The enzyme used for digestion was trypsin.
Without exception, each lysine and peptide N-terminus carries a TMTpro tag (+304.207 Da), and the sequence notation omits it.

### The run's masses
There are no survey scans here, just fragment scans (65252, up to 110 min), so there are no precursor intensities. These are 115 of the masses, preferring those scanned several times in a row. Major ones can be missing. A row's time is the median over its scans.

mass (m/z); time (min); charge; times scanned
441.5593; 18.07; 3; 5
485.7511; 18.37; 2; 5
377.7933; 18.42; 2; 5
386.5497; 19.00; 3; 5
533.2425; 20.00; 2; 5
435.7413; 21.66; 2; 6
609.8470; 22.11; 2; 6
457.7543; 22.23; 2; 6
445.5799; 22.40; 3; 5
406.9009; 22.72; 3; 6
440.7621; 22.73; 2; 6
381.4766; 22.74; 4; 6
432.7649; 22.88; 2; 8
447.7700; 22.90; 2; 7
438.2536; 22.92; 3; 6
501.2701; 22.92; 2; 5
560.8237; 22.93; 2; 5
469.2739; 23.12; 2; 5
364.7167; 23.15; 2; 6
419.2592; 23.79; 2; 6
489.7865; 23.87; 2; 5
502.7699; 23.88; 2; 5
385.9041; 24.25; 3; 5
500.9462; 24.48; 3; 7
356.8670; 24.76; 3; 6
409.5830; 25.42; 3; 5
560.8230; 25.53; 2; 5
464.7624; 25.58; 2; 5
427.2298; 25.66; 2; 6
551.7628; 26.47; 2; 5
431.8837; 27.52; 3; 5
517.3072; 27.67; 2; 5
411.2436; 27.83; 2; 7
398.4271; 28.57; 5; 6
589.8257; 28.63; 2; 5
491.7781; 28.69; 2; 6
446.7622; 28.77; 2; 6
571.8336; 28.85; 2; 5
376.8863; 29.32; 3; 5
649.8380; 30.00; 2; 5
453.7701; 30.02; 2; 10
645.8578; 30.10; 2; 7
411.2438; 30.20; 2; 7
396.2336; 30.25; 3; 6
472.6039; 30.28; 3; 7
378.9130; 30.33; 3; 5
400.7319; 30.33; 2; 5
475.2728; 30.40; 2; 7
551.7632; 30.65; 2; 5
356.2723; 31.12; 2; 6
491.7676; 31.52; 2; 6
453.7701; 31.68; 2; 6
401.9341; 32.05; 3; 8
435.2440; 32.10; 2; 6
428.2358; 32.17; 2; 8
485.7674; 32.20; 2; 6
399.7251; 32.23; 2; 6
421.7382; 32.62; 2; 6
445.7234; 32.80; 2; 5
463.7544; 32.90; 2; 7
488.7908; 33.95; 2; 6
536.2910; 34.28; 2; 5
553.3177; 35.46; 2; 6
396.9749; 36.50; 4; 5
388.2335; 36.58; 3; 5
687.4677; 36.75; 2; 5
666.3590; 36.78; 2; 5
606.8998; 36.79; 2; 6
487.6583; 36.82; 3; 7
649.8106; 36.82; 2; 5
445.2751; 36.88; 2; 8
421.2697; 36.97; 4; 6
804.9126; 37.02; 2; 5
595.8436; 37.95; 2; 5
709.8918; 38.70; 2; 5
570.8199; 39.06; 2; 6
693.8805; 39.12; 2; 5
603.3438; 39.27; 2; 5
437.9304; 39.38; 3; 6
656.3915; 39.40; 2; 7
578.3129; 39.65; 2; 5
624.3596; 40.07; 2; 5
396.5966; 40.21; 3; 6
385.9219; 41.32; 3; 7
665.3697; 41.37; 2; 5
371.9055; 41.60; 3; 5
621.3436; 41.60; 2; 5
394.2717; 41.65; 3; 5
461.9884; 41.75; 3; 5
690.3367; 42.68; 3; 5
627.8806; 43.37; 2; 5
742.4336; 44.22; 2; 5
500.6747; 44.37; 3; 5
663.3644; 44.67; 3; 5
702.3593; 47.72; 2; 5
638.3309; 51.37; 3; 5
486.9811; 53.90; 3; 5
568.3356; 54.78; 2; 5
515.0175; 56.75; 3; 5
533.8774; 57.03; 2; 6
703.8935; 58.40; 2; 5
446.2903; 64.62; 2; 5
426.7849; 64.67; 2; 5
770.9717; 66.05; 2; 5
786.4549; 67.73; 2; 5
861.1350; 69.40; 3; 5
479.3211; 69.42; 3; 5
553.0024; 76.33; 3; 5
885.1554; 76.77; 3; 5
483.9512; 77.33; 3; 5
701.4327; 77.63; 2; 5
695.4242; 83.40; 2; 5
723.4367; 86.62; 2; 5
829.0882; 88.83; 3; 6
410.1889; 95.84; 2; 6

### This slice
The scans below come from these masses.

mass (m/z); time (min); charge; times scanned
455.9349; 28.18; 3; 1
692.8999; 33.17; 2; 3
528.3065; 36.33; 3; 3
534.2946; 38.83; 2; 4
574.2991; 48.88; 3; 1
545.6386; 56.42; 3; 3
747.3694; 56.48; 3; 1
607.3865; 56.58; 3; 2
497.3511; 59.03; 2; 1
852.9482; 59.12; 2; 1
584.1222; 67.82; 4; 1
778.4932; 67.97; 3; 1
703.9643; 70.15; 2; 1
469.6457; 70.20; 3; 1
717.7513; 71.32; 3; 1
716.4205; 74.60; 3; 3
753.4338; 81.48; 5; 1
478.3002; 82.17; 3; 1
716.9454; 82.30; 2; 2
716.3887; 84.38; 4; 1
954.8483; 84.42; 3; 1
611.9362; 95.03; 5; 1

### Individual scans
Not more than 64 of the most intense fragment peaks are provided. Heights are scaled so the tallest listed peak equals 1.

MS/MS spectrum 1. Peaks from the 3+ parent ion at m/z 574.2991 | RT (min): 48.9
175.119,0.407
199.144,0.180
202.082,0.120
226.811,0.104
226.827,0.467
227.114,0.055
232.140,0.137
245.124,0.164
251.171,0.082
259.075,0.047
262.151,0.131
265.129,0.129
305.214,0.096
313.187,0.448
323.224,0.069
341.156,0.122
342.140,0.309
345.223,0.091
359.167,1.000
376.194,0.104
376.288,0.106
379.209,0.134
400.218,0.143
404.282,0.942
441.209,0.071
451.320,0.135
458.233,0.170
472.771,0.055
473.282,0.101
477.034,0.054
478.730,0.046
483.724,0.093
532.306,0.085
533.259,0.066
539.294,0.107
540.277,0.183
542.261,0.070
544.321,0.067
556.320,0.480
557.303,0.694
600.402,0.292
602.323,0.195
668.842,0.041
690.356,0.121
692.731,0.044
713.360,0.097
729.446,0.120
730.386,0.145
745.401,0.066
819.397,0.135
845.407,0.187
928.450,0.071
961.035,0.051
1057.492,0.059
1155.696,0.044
Candidates: {"VPVEM(ox)DQEQIGR": "99%"}
Fragment ions: {"y1": 175.119, "y2": 232.140, "tag ion": 305.214, "y3": 345.223, "a1": 376.288, "b1": 404.282, "y4": 473.282, "b3": 600.402, "y5": 602.323, "y6-NH3": 713.360, "b4": 729.446, "y6": 730.386, "y7": 845.407, "y8-CH4SO": 928.450, "y9-CH4SO": 1057.492}

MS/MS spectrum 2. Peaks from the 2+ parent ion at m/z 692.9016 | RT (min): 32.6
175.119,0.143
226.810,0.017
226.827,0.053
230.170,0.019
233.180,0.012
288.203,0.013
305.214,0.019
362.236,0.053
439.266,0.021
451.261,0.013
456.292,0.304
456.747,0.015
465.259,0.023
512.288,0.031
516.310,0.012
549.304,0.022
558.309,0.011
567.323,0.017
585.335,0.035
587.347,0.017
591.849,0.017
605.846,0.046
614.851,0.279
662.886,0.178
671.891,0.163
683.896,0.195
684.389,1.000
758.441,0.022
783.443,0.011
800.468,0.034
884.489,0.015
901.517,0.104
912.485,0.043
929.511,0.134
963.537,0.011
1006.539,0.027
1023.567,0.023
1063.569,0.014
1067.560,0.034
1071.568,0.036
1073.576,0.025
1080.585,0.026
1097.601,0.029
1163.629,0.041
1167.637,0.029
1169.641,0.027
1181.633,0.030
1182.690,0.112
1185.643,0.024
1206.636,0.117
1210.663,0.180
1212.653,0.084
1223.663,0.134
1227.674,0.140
Candidates: {"GPGAGREPAIR": "99%"}
Fragment ions: {"y1": 175.119, "y2": 288.203, "tag ion": 305.214, "b1": 362.236, "y4-NH3": 439.266, "y4": 456.292, "b7-NH3²⁺": 456.747, "b7²⁺": 465.259, "y10²⁺": 512.288, "b3": 516.310, "b9²⁺": 549.304, "y5-H2O": 567.323, "y5": 585.335, "b4": 587.347, "b10²⁺": 605.846, "parent-H2O²⁺": 683.896, "parent-NH3²⁺": 684.389, "b6-NH3": 783.443, "b6": 800.468, "a7": 901.517, "b7-NH3": 912.485, "b7": 929.511, "y10-NH3": 1006.539, "y10": 1023.567, "b9": 1097.601}

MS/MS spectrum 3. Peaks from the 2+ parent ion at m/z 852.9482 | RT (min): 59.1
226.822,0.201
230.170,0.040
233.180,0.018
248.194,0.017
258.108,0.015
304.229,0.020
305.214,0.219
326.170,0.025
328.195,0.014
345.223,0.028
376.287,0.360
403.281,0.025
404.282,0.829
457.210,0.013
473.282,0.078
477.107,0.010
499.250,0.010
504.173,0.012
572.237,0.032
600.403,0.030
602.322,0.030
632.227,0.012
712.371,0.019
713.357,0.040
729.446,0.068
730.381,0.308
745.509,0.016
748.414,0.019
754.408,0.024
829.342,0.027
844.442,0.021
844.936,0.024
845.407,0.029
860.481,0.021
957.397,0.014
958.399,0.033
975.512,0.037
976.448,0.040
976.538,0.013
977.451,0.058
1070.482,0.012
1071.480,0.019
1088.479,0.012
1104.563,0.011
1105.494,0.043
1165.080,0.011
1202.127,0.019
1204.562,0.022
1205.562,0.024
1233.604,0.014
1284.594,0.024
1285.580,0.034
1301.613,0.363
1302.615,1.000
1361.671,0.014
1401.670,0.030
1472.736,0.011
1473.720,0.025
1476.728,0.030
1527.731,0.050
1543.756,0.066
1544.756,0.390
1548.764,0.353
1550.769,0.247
Compared with scan 1, the neutral mass is about 15.99 Da lighter. Shared peaks include scan 1's b1, b3, b4, y3, y4, y5, y6 and y7.
Candidates: {"VPVEMDQEQIGR": "99%"}
Fragment ions: {"internal-QE": 258.108, "tag ion": 305.214, "internal-PVE": 326.170, "y3-NH3": 328.195, "y3": 345.223, "a1": 376.287, "b1": 404.282, "internal-PVEM": 457.210, "y4": 473.282, "internal-QEQI": 499.250, "internal-EMDQ": 504.173, "internal-PVEMD": 572.237, "b3": 600.403, "y5": 602.322, "y6-H2O": 712.371, "y6-NH3": 713.357, "b4": 729.446, "y6": 730.381, "parent-NH3²⁺": 844.442, "y7": 845.407, "b5": 860.481, "b6": 975.512, "y8": 976.448, "y9": 1105.494, "y10": 1204.562, "y10 M+1": 1205.562, "y11-NH3": 1284.594, "y11": 1301.613}

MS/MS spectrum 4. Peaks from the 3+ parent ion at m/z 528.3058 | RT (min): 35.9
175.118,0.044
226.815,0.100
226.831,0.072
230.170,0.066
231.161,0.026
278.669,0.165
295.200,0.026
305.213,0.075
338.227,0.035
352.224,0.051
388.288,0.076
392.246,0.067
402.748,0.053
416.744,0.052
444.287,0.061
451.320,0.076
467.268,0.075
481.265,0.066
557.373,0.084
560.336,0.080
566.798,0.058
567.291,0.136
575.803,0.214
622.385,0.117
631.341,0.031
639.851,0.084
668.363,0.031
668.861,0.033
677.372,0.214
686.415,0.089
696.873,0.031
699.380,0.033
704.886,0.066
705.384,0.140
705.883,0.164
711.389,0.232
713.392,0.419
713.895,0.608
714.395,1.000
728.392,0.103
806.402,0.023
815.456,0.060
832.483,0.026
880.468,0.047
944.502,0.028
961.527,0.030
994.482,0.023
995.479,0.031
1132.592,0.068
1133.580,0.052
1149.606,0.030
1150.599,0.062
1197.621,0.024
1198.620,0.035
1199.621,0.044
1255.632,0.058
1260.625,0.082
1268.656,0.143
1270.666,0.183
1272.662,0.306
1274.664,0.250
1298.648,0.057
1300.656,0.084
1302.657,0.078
Candidates: {"RLEEEGNK": "90%"}
Fragment ions: {"b1²⁺": 231.161, "tag ion": 305.213, "b3²⁺": 352.224, "b4²⁺": 416.744, "y1": 451.320, "b5²⁺": 481.265, "b2-NH3": 557.373, "b7²⁺": 566.798, "y3": 622.385, "b3-NH3": 686.415, "b4-NH3": 815.456, "b4": 832.483, "y5": 880.468, "b5-NH3": 944.502, "b5": 961.527, "b7": 1132.592}

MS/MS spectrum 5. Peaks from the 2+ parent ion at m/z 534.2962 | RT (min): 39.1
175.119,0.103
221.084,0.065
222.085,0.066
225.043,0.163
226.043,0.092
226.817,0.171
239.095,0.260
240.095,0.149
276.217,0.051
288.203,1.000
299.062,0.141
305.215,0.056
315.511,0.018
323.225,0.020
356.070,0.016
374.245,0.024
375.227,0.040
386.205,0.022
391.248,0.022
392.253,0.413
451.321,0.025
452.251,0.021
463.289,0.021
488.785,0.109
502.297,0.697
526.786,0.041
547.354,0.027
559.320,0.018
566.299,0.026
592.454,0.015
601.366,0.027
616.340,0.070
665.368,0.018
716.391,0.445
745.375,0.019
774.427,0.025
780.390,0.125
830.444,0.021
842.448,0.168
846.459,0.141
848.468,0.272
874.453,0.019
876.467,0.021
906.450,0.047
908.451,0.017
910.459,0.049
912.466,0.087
Candidates: {"M(ox)GGVDLR": "99%"}
Fragment ions: {"y1": 175.119, "y2": 288.203, "tag ion": 305.215, "y3-NH3": 386.205, "b1": 452.251, "y4": 502.297, "y5": 559.320, "b3": 566.299, "b4-CH4SO": 601.366, "y6": 616.340, "b4": 665.368, "b5-CH4SO": 716.391, "b5": 780.390}

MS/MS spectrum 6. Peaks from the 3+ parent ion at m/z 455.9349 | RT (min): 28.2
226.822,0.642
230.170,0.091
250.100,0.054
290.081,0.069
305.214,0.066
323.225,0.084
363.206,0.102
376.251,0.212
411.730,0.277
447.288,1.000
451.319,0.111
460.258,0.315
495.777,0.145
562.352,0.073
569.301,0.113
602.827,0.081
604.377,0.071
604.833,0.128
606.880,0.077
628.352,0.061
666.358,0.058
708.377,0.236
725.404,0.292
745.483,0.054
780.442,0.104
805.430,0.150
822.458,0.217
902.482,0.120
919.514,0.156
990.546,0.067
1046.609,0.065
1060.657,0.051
Candidates: {"AAPPPAQ(deam)RPR": "95%"}
Fragment ions: {"tag ion": 305.214, "y6²⁺": 363.206, "b1": 376.251, "y7²⁺": 411.730, "b2": 447.288, "y8²⁺": 460.258, "y9²⁺": 495.777, "y5": 628.352, "y6-NH3": 708.377, "y6": 725.404, "y7-NH3": 805.430, "y7": 822.458, "y8-NH3": 902.482, "y8": 919.514, "y9": 990.546}

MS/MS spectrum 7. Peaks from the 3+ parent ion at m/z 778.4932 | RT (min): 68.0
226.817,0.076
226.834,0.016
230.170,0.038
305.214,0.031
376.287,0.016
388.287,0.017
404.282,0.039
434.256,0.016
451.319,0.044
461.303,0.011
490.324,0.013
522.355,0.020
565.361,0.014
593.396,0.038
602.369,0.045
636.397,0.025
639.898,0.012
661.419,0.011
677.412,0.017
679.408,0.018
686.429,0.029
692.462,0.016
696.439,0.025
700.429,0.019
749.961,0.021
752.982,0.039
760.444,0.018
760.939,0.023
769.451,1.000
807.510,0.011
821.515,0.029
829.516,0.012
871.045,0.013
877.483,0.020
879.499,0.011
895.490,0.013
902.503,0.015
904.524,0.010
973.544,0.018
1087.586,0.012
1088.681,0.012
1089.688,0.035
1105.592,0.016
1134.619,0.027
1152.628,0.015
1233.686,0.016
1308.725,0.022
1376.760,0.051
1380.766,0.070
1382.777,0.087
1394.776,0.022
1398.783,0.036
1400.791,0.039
Candidates: {"EIKPTTILHVAAK": "90%"}
Fragment ions: {"tag ion": 305.214, "b1": 434.256, "y1": 451.319, "b3²⁺": 490.324, "y2": 522.355, "y3": 593.396, "b6²⁺": 639.898, "y4": 692.462, "b7²⁺": 696.439, "b8²⁺": 752.982, "b9²⁺": 821.515, "y5": 829.516, "b10²⁺": 871.045}

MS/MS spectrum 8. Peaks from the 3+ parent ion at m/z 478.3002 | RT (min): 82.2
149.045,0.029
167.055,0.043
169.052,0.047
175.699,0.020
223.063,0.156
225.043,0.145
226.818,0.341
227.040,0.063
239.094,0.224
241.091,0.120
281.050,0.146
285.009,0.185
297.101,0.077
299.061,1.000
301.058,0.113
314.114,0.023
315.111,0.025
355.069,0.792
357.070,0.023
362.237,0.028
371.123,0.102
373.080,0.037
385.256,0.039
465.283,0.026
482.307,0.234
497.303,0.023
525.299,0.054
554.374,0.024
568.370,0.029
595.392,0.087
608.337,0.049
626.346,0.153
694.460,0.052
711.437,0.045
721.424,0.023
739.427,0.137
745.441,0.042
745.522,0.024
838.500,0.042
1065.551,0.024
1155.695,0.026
Candidates: {"GYTLVIPPLR": "99%"}
Fragment ions: {"b1": 362.237, "y3": 385.256, "y4-NH3": 465.283, "y4": 482.307, "a2": 497.303, "b2": 525.299, "y5": 595.392, "b3-H2O": 608.337, "b3": 626.346, "y6": 694.460, "a4": 711.437, "b4-H2O": 721.424, "b4": 739.427, "b5": 838.500}

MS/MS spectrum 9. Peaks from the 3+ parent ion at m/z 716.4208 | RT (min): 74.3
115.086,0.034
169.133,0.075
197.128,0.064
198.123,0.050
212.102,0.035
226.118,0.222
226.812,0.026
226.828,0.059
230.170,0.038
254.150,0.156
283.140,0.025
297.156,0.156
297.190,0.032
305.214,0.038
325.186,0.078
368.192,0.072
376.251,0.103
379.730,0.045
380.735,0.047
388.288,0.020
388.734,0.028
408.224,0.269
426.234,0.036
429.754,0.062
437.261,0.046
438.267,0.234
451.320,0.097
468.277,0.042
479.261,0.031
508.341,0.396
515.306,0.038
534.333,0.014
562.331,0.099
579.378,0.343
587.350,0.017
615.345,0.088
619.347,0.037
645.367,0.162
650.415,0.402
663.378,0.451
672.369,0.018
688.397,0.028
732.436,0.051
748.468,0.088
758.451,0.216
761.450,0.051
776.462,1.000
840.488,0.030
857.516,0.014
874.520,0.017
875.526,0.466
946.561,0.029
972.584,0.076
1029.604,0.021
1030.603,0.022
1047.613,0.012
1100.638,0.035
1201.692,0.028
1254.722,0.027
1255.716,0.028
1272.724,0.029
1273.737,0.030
Candidates: {"AWTIPVGATAPQAAGK": "99%"}
Fragment ions: {"internal-PV-CO": 169.133, "internal-PV": 197.128, "internal-PQ-CO": 198.123, "internal-PQ": 226.118, "internal-PVG": 254.150, "internal-APQ": 297.156, "tag ion": 305.214, "internal-PVGA": 325.186, "internal-APQA": 368.192, "b1": 376.251, "internal-PVGAT": 426.234, "y6-NH3²⁺": 429.754, "y6²⁺": 438.267, "y1": 451.320, "y2": 508.341, "y8-H2O²⁺": 515.306, "a2": 534.333, "b2": 562.331, "y3": 579.378, "b3-H2O": 645.367, "y4": 650.415, "b3": 663.378, "a4": 748.468, "b4-H2O": 758.451, "y5-NH3": 761.450, "b4": 776.462, "y6": 875.526, "y7": 946.561, "b6": 972.584, "b7": 1029.604, "b7 M+1": 1030.603, "y8": 1047.613, "b8": 1100.638, "b9": 1201.692, "b10-H2O": 1254.722, "b10-H2O M+1": 1255.716, "b10": 1272.724, "b10 M+1": 1273.737}

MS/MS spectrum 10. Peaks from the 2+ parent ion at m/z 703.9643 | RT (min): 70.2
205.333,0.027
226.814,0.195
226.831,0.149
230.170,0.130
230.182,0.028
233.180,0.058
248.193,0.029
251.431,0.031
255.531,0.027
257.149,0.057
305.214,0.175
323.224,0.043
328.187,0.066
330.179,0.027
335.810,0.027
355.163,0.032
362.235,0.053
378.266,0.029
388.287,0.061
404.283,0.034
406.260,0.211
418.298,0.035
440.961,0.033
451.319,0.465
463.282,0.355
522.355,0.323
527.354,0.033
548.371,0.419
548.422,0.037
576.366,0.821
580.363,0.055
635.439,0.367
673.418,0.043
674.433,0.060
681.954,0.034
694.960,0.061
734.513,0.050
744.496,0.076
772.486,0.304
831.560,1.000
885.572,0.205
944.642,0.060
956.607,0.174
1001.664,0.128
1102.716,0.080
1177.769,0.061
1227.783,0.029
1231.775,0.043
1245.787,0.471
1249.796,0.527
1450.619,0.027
Candidates: {"TGLPVLAK": "99%"}
Fragment ions: {"tag ion": 305.214, "a1": 378.266, "b1": 406.260, "y1": 451.319, "b2": 463.282, "y2": 522.355, "a3": 548.371, "b3": 576.366, "y3": 635.439, "b4": 673.418, "parent-H2O²⁺": 694.960, "y4": 734.513, "a5": 744.496, "b5": 772.486, "y5": 831.560, "b6": 885.572, "y6": 944.642, "b7": 956.607, "y7": 1001.664}

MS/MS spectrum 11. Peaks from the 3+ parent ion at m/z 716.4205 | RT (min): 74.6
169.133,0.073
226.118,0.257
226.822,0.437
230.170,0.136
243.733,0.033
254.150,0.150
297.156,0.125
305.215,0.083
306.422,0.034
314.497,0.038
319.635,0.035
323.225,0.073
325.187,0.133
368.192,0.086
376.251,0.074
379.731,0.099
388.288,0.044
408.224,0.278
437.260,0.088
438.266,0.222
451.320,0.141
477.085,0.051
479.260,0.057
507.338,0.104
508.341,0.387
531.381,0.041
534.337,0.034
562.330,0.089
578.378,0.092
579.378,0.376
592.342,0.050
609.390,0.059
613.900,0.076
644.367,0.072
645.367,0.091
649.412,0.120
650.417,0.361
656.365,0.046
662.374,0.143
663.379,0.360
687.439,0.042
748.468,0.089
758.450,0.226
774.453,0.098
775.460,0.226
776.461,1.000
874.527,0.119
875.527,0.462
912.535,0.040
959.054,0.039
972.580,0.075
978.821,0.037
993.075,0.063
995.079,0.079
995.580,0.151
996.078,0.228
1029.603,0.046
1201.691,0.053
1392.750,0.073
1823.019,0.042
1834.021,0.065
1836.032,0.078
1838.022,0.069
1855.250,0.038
Same precursor as scan 9 and at about the same time. Shared peaks include scan 9's b7, b9, y1, y2, y3, y4, y6 and y6²⁺.
Candidates: {"AWTIPVGATAPQAAGK": "99%"}
Fragment ions: {"internal-PQ": 226.118, "internal-PVG": 254.150, "internal-APQ": 297.156, "tag ion": 305.215, "internal-PVGA": 325.187, "internal-APQA": 368.192, "b1": 376.251, "y6²⁺": 438.266, "y1": 451.320, "y2": 508.341, "a2": 534.337, "b2": 562.330, "y3": 579.378, "b3-H2O": 645.367, "y4": 650.417, "b3": 663.379, "a4": 748.468, "b4-H2O": 758.450, "b4": 776.461, "y6": 875.527, "b6": 972.580, "b7": 1029.603, "b9": 1201.691}

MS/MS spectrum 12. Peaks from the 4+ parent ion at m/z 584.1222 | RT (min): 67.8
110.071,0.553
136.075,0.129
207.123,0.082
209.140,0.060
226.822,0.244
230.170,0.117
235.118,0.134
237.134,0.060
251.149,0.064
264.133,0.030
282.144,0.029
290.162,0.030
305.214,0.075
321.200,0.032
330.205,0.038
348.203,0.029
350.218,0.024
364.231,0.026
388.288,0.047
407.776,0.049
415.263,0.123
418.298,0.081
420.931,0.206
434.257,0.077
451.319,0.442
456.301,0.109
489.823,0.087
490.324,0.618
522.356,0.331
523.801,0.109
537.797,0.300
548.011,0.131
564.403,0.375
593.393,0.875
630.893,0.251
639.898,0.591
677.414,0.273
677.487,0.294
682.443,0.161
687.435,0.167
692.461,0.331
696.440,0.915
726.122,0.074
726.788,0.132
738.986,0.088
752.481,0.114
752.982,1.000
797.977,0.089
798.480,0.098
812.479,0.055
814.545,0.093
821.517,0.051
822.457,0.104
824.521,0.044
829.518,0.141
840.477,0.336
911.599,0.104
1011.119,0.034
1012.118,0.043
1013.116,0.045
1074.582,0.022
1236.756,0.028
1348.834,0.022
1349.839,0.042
Same neutral mass as scan 7, at another charge and at about the same time. Shared peaks include scan 7's b7²⁺, b8²⁺, b9²⁺, y1, y2, y3, y4 and y5.
Candidates: {"EIKPTTILHVAAK": "99%"}
Fragment ions: {"imm H": 110.071, "internal-HV-CO": 209.140, "internal-HV": 237.134, "internal-LH": 251.149, "tag ion": 305.214, "internal-LHV": 350.218, "internal-ILH": 364.231, "y5²⁺": 415.263, "b1": 434.257, "y1": 451.319, "b3²⁺": 490.324, "y2": 522.356, "b9³⁺": 548.011, "y3": 593.393, "b6-H2O²⁺": 630.893, "b6²⁺": 639.898, "b7-H2O²⁺": 687.435, "y4": 692.461, "b7²⁺": 696.440, "b8²⁺": 752.982, "b9²⁺": 821.517, "y5": 829.518}
Likely co-fragmented peptide: IATSYPHLLK, charge 3, m/z 584.36; its peaks: y2 564.403, b4 677.414, y3 677.487, y4 814.545, b5 840.477, y5 911.599, b7 1074.582

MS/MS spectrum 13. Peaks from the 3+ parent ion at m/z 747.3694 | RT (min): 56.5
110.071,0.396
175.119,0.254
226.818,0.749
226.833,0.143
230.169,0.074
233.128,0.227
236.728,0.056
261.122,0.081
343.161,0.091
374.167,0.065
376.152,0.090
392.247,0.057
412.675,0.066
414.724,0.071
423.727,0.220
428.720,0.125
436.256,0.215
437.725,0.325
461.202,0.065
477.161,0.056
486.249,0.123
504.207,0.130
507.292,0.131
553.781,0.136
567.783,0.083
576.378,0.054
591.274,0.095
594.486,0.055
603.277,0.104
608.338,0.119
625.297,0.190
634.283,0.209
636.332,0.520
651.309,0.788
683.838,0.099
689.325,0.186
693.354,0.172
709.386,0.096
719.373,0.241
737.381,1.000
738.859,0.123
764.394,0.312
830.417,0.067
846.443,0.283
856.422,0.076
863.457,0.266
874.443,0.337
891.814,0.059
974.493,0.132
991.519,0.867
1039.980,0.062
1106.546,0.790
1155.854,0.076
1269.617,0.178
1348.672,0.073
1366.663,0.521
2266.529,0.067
Candidates: {"MAETHPYN(deam)QVIPYTDR": "99%"}
Fragment ions: {"imm H": 110.071, "y1": 175.119, "internal-PY-CO": 233.128, "internal-PY": 261.122, "internal-N(deam)QV": 343.161, "y3-NH3": 374.167, "internal-PYN(deam)": 376.152, "y7-NH3²⁺": 423.727, "b5-H2O²⁺": 428.720, "b1": 436.256, "b5²⁺": 437.725, "b6²⁺": 486.249, "internal-PYN(deam)Q": 504.207, "b2": 507.292, "y9²⁺": 553.781, "b7²⁺": 567.783, "internal-PYN(deam)QV": 603.277, "a3": 608.338, "b8²⁺": 625.297, "y5-NH3": 634.283, "b3": 636.332, "y5": 651.309, "y11²⁺": 683.838, "b9²⁺": 689.325, "a4": 709.386, "b4-H2O": 719.373, "b4": 737.381, "b10²⁺": 738.859, "y6": 764.394, "y7-NH3": 846.443, "b5-H2O": 856.422, "y7": 863.457, "b5": 874.443, "y8-NH3": 974.493, "y8": 991.519, "y9": 1106.546, "y10": 1269.617, "y11": 1366.663}

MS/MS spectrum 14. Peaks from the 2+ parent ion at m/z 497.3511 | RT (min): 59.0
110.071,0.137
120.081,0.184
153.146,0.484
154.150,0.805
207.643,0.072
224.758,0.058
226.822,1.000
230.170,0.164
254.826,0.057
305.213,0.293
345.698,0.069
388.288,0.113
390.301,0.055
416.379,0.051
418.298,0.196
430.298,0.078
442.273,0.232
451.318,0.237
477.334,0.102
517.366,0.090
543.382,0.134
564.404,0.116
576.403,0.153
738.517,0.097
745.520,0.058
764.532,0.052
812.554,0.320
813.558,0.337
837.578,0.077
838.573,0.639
Candidates: none found

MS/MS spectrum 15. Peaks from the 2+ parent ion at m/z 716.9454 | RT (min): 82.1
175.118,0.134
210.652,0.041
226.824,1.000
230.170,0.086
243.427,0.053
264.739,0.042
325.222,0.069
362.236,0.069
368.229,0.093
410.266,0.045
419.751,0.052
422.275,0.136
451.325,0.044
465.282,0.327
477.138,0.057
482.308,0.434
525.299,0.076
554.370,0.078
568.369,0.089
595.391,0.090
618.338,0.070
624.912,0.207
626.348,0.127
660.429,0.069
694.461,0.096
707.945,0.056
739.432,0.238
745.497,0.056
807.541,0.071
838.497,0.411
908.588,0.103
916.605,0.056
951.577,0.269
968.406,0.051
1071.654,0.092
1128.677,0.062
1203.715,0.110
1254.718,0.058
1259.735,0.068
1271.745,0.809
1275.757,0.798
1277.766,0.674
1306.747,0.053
The same neutral mass as scan 8, in a different charge state and at about the same time. Recurring here: scan 8's b1, b2, b3, b4, b5, y4, y5 and y6.
Candidates: {"GYTLVIPPLR": "99%"}
Fragment ions: {"y1": 175.118, "b1": 362.236, "y3-NH3": 368.229, "y4-NH3": 465.282, "y4": 482.308, "b2": 525.299, "y5": 595.391, "b3": 626.348, "y6": 694.461, "parent-H2O²⁺": 707.945, "b4": 739.432, "y7": 807.541, "b5": 838.497, "y8": 908.588, "b6": 951.577, "y9": 1071.654}

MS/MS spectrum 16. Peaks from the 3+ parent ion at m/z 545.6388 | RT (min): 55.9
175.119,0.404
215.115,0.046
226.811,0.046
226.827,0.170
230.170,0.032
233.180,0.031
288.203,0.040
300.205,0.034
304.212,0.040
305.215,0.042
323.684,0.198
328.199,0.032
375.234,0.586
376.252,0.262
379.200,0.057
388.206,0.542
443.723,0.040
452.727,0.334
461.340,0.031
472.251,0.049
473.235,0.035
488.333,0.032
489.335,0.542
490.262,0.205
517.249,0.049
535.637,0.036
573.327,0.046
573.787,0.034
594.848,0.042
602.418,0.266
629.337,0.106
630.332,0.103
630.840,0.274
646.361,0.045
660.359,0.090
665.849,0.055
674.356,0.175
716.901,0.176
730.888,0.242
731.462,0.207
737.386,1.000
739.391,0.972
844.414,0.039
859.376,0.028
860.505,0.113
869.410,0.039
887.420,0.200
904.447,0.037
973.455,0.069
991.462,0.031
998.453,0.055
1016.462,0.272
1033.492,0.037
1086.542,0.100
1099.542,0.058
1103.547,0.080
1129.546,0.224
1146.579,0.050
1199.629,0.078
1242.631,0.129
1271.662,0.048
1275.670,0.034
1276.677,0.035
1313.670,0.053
Candidates: {"ALLEEERDSLR": "99%"}
Fragment ions: {"y1": 175.119, "y2": 288.203, "tag ion": 305.215, "y5²⁺": 323.684, "y3": 375.234, "b1": 376.252, "y6-H2O²⁺": 379.200, "y6²⁺": 388.206, "y7-H2O²⁺": 443.723, "y7²⁺": 452.727, "a2": 461.340, "y4-H2O": 472.251, "y4-NH3": 473.235, "b2": 489.335, "y4": 490.262, "y8²⁺": 517.249, "b7²⁺": 573.327, "y9²⁺": 573.787, "b3": 602.418, "y5-NH3": 629.337, "y10²⁺": 630.332, "b8²⁺": 630.840, "y5": 646.361, "b9-NH3²⁺": 665.849, "b9²⁺": 674.356, "b4": 731.462, "b5": 860.505, "y7-NH3": 887.420, "y7": 904.447, "y8-NH3": 1016.462, "y8": 1033.492, "y9-NH3": 1129.546, "y9": 1146.579, "y10-NH3": 1242.631}

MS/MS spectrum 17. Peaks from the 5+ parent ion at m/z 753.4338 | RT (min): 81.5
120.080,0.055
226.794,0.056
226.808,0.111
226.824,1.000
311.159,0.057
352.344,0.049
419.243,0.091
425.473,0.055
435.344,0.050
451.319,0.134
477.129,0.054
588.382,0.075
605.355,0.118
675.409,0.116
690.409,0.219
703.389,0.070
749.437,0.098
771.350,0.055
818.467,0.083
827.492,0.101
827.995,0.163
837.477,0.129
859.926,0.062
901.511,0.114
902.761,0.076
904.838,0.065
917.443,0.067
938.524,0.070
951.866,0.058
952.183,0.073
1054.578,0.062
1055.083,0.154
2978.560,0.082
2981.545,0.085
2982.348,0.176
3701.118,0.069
Candidates: {"SIGQFLVGKDPDIFDEKGQVSHK isolated at M+2": "90%"}
Fragment ions: {"imm F": 120.080, "y1": 451.319, "y2": 588.382, "internal-GKD": 605.355, "y3": 675.409, "b4": 690.409, "y13³⁺": 703.389, "y9²⁺": 818.467, "b10²⁺": 827.492, "b10²⁺ M+1": 827.995, "b5": 837.477, "y16³⁺": 904.838, "y13²⁺": 1054.578, "y13²⁺ M+1": 1055.083}

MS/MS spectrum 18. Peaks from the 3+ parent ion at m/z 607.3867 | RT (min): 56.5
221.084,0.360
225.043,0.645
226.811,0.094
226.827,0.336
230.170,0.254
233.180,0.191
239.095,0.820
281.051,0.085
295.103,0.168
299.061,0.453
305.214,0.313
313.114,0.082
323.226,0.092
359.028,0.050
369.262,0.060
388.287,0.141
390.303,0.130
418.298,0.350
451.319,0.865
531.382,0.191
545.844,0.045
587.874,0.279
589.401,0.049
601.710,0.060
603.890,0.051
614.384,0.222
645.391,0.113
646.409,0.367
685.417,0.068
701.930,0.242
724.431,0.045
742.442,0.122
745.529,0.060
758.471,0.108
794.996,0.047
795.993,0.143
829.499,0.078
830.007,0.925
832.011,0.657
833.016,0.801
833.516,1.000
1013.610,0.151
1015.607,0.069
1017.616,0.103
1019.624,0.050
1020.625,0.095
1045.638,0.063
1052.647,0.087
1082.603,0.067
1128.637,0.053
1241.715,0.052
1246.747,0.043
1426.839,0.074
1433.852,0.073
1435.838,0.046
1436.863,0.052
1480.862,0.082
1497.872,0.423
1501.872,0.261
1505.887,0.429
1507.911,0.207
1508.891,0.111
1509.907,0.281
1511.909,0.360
Candidates: {"IIDKQYK": "99%"}
Fragment ions: {"tag ion": 305.214, "a1": 390.303, "b1": 418.298, "y1": 451.319, "b2": 531.382, "y4²⁺": 587.874, "parent-NH3³⁺": 601.710, "b5²⁺": 603.890, "y2": 614.384, "y5²⁺": 645.391, "b3": 646.409, "b6²⁺": 685.417, "y6²⁺": 701.930, "y3-H2O": 724.431, "y3": 742.442}

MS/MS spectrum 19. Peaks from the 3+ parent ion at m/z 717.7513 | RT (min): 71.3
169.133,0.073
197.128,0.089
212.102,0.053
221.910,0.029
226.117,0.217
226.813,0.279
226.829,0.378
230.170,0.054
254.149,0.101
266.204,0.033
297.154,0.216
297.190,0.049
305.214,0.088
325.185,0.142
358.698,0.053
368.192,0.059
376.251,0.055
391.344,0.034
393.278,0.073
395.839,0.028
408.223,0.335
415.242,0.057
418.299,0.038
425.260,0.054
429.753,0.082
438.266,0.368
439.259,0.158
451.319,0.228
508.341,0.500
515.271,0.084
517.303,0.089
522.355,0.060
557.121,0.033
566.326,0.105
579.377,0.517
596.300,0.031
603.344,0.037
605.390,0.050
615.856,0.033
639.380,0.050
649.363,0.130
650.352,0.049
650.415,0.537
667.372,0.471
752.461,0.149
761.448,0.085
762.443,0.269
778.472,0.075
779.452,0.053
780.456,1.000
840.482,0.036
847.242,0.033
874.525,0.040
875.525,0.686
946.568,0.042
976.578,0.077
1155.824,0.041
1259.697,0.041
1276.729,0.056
Compared with scan 9, this peptide measures about 3.99 Da heavier. The peaks in common include scan 9's b1, y1, y2, y3, y4, y6, y6²⁺ and y7. Shifted by that mass: scan 9's b2 to 566.326, b3 to 667.372, b4 to 780.456, b6 to 976.578, b10 to 1276.729.
Candidates: {"AW(kyn)TIPVGATAPQAAGK": "90%"}
Fragment ions: {"internal-PV-CO": 169.133, "internal-PV": 197.128, "internal-PQ": 226.117, "internal-PVG": 254.149, "internal-APQ": 297.154, "tag ion": 305.214, "internal-PVGA": 325.185, "internal-APQA": 368.192, "b1": 376.251, "y6-NH3²⁺": 429.753, "y6²⁺": 438.266, "y1": 451.319, "y2": 508.341, "b2": 566.326, "y3": 579.377, "a3": 639.380, "b3-H2O": 649.363, "y4": 650.415, "b3": 667.372, "a4": 752.461, "y5-NH3": 761.448, "b4-H2O": 762.443, "y5": 778.472, "b4": 780.456, "y6": 875.525, "y7": 946.568, "b6": 976.578, "b10": 1276.729}

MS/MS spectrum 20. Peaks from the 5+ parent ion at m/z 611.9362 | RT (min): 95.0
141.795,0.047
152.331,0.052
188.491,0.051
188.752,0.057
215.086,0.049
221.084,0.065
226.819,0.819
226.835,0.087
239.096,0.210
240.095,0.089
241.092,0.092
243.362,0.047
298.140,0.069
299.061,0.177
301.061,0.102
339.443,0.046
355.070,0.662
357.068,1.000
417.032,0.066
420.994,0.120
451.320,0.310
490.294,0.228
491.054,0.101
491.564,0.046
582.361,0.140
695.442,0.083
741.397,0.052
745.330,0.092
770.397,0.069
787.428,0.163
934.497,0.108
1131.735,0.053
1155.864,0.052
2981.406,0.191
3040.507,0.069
Candidates: no confident match

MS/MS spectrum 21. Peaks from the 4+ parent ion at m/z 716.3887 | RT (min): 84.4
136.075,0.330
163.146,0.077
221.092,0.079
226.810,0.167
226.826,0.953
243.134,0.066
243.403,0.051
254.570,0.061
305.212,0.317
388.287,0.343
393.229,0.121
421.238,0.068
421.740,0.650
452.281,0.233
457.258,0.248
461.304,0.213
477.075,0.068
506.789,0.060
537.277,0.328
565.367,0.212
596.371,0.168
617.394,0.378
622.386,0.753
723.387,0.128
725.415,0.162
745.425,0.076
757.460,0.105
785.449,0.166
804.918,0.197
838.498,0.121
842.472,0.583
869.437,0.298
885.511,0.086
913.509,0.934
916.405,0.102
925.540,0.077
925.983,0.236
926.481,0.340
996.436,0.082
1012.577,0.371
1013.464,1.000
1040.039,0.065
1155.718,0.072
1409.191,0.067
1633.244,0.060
Candidates: {"FIGYGAVLEYKPYTDTNFR": "99%"}
Fragment ions: {"imm Y": 136.075, "internal-GY": 221.092, "internal-LE": 243.134, "tag ion": 305.212, "b1": 452.281, "y4": 537.277, "b2": 565.367, "internal-YK": 596.371, "b3": 622.386, "y9²⁺": 723.387, "internal-EYK": 725.415, "a4": 757.460, "b4": 785.449, "y10²⁺": 804.918, "internal-LEYK": 838.498, "b5": 842.472, "y11²⁺": 869.437, "a6": 885.511, "b6": 913.509, "y7": 916.405, "b11²⁺": 925.540, "y12²⁺": 925.983, "y12²⁺ M+1": 926.481, "y8-NH3": 996.436, "b7": 1012.577, "y8": 1013.464}

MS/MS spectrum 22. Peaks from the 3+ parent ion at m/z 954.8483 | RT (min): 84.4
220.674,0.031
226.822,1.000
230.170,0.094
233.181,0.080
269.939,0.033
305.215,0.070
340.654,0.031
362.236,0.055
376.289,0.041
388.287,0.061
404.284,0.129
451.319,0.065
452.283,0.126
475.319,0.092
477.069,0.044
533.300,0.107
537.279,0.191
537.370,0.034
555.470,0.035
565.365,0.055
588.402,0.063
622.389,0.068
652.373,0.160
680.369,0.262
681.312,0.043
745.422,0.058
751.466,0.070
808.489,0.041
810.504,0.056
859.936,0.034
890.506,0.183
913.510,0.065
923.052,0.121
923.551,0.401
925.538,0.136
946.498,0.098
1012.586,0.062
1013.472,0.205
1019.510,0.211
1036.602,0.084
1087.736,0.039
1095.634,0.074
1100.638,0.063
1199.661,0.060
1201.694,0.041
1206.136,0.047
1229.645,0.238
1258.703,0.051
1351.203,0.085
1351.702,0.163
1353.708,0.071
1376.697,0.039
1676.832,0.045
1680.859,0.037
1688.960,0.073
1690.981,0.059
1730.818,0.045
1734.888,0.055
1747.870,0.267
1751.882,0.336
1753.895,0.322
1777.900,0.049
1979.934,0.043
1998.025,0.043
Same neutral mass as scan 21, in a different charge state and at about the same time. Recurring here: that scan's b1, b2, b3, b6, b7, b11²⁺, y4 and y8.
Candidates: {"FIGYGAVLEYKPYTDTNFR": "90%"}
Fragment ions: {"tag ion": 305.215, "b1": 452.283, "y4": 537.279, "a2": 537.370, "b2": 565.365, "b3": 622.389, "b6": 913.510, "b11²⁺": 925.538, "b7": 1012.586, "y8": 1013.472, "y18²⁺": 1206.136}
Likely co-fragmented peptide: GGNFPLPLQFNNMR, charge 2, m/z 955.01; its peaks: b3 533.300, b4 680.369, y5 681.312, b6 890.506, y8 1019.510, b8 1100.638, y10 1229.645, b13 1734.888

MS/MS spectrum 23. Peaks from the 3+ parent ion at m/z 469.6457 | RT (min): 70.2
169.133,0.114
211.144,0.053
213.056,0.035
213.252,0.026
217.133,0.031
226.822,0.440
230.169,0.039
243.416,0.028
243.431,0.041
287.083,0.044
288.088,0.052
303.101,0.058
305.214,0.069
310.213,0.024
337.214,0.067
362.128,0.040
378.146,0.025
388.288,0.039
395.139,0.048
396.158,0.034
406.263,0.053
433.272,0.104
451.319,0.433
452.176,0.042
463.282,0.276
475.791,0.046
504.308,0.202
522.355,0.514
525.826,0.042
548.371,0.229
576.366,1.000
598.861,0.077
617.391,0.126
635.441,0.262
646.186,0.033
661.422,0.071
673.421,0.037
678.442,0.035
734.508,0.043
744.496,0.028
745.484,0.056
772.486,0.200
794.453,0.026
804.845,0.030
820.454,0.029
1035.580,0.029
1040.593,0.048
The same neutral mass as scan 10, in a different charge state and at about the same time. Recurring here: that scan's b2, b3, b4, b5, y1, y2, y3 and y4.
Candidates: {"TGLPVLAK": "99%"}
Fragment ions: {"internal-LP": 211.144, "tag ion": 305.214, "internal-LPV": 310.213, "b1": 406.263, "y1": 451.319, "b2": 463.282, "y2": 522.355, "a3": 548.371, "b3": 576.366, "y3": 635.441, "b4": 673.421, "y4": 734.508, "a5": 744.496, "b5": 772.486}

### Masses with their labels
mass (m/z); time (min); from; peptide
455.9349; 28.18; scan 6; AAPPPAQ(deam)RPR
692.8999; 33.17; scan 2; GPGAGREPAIR
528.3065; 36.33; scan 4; RLEEEGNK
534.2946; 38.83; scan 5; M(ox)GGVDLR
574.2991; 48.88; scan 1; VPVEM(ox)DQEQIGR
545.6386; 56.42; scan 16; ALLEEERDSLR
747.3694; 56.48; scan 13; MAETHPYN(deam)QVIPYTDR
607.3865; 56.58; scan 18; IIDKQYK
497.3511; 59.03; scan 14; no label
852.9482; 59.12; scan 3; VPVEMDQEQIGR
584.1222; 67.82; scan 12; EIKPTTILHVAAK
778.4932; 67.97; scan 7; EIKPTTILHVAAK
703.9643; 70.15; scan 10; TGLPVLAK
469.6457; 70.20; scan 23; TGLPVLAK
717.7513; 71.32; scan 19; AW(kyn)TIPVGATAPQAAGK
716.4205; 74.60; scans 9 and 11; AWTIPVGATAPQAAGK
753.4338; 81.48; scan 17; SIGQFLVGKDPDIFDEKGQVSHK isolated at M+2
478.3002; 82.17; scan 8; GYTLVIPPLR
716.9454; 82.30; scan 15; GYTLVIPPLR
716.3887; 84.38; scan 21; FIGYGAVLEYKPYTDTNFR
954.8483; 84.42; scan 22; FIGYGAVLEYKPYTDTNFR
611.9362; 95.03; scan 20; no label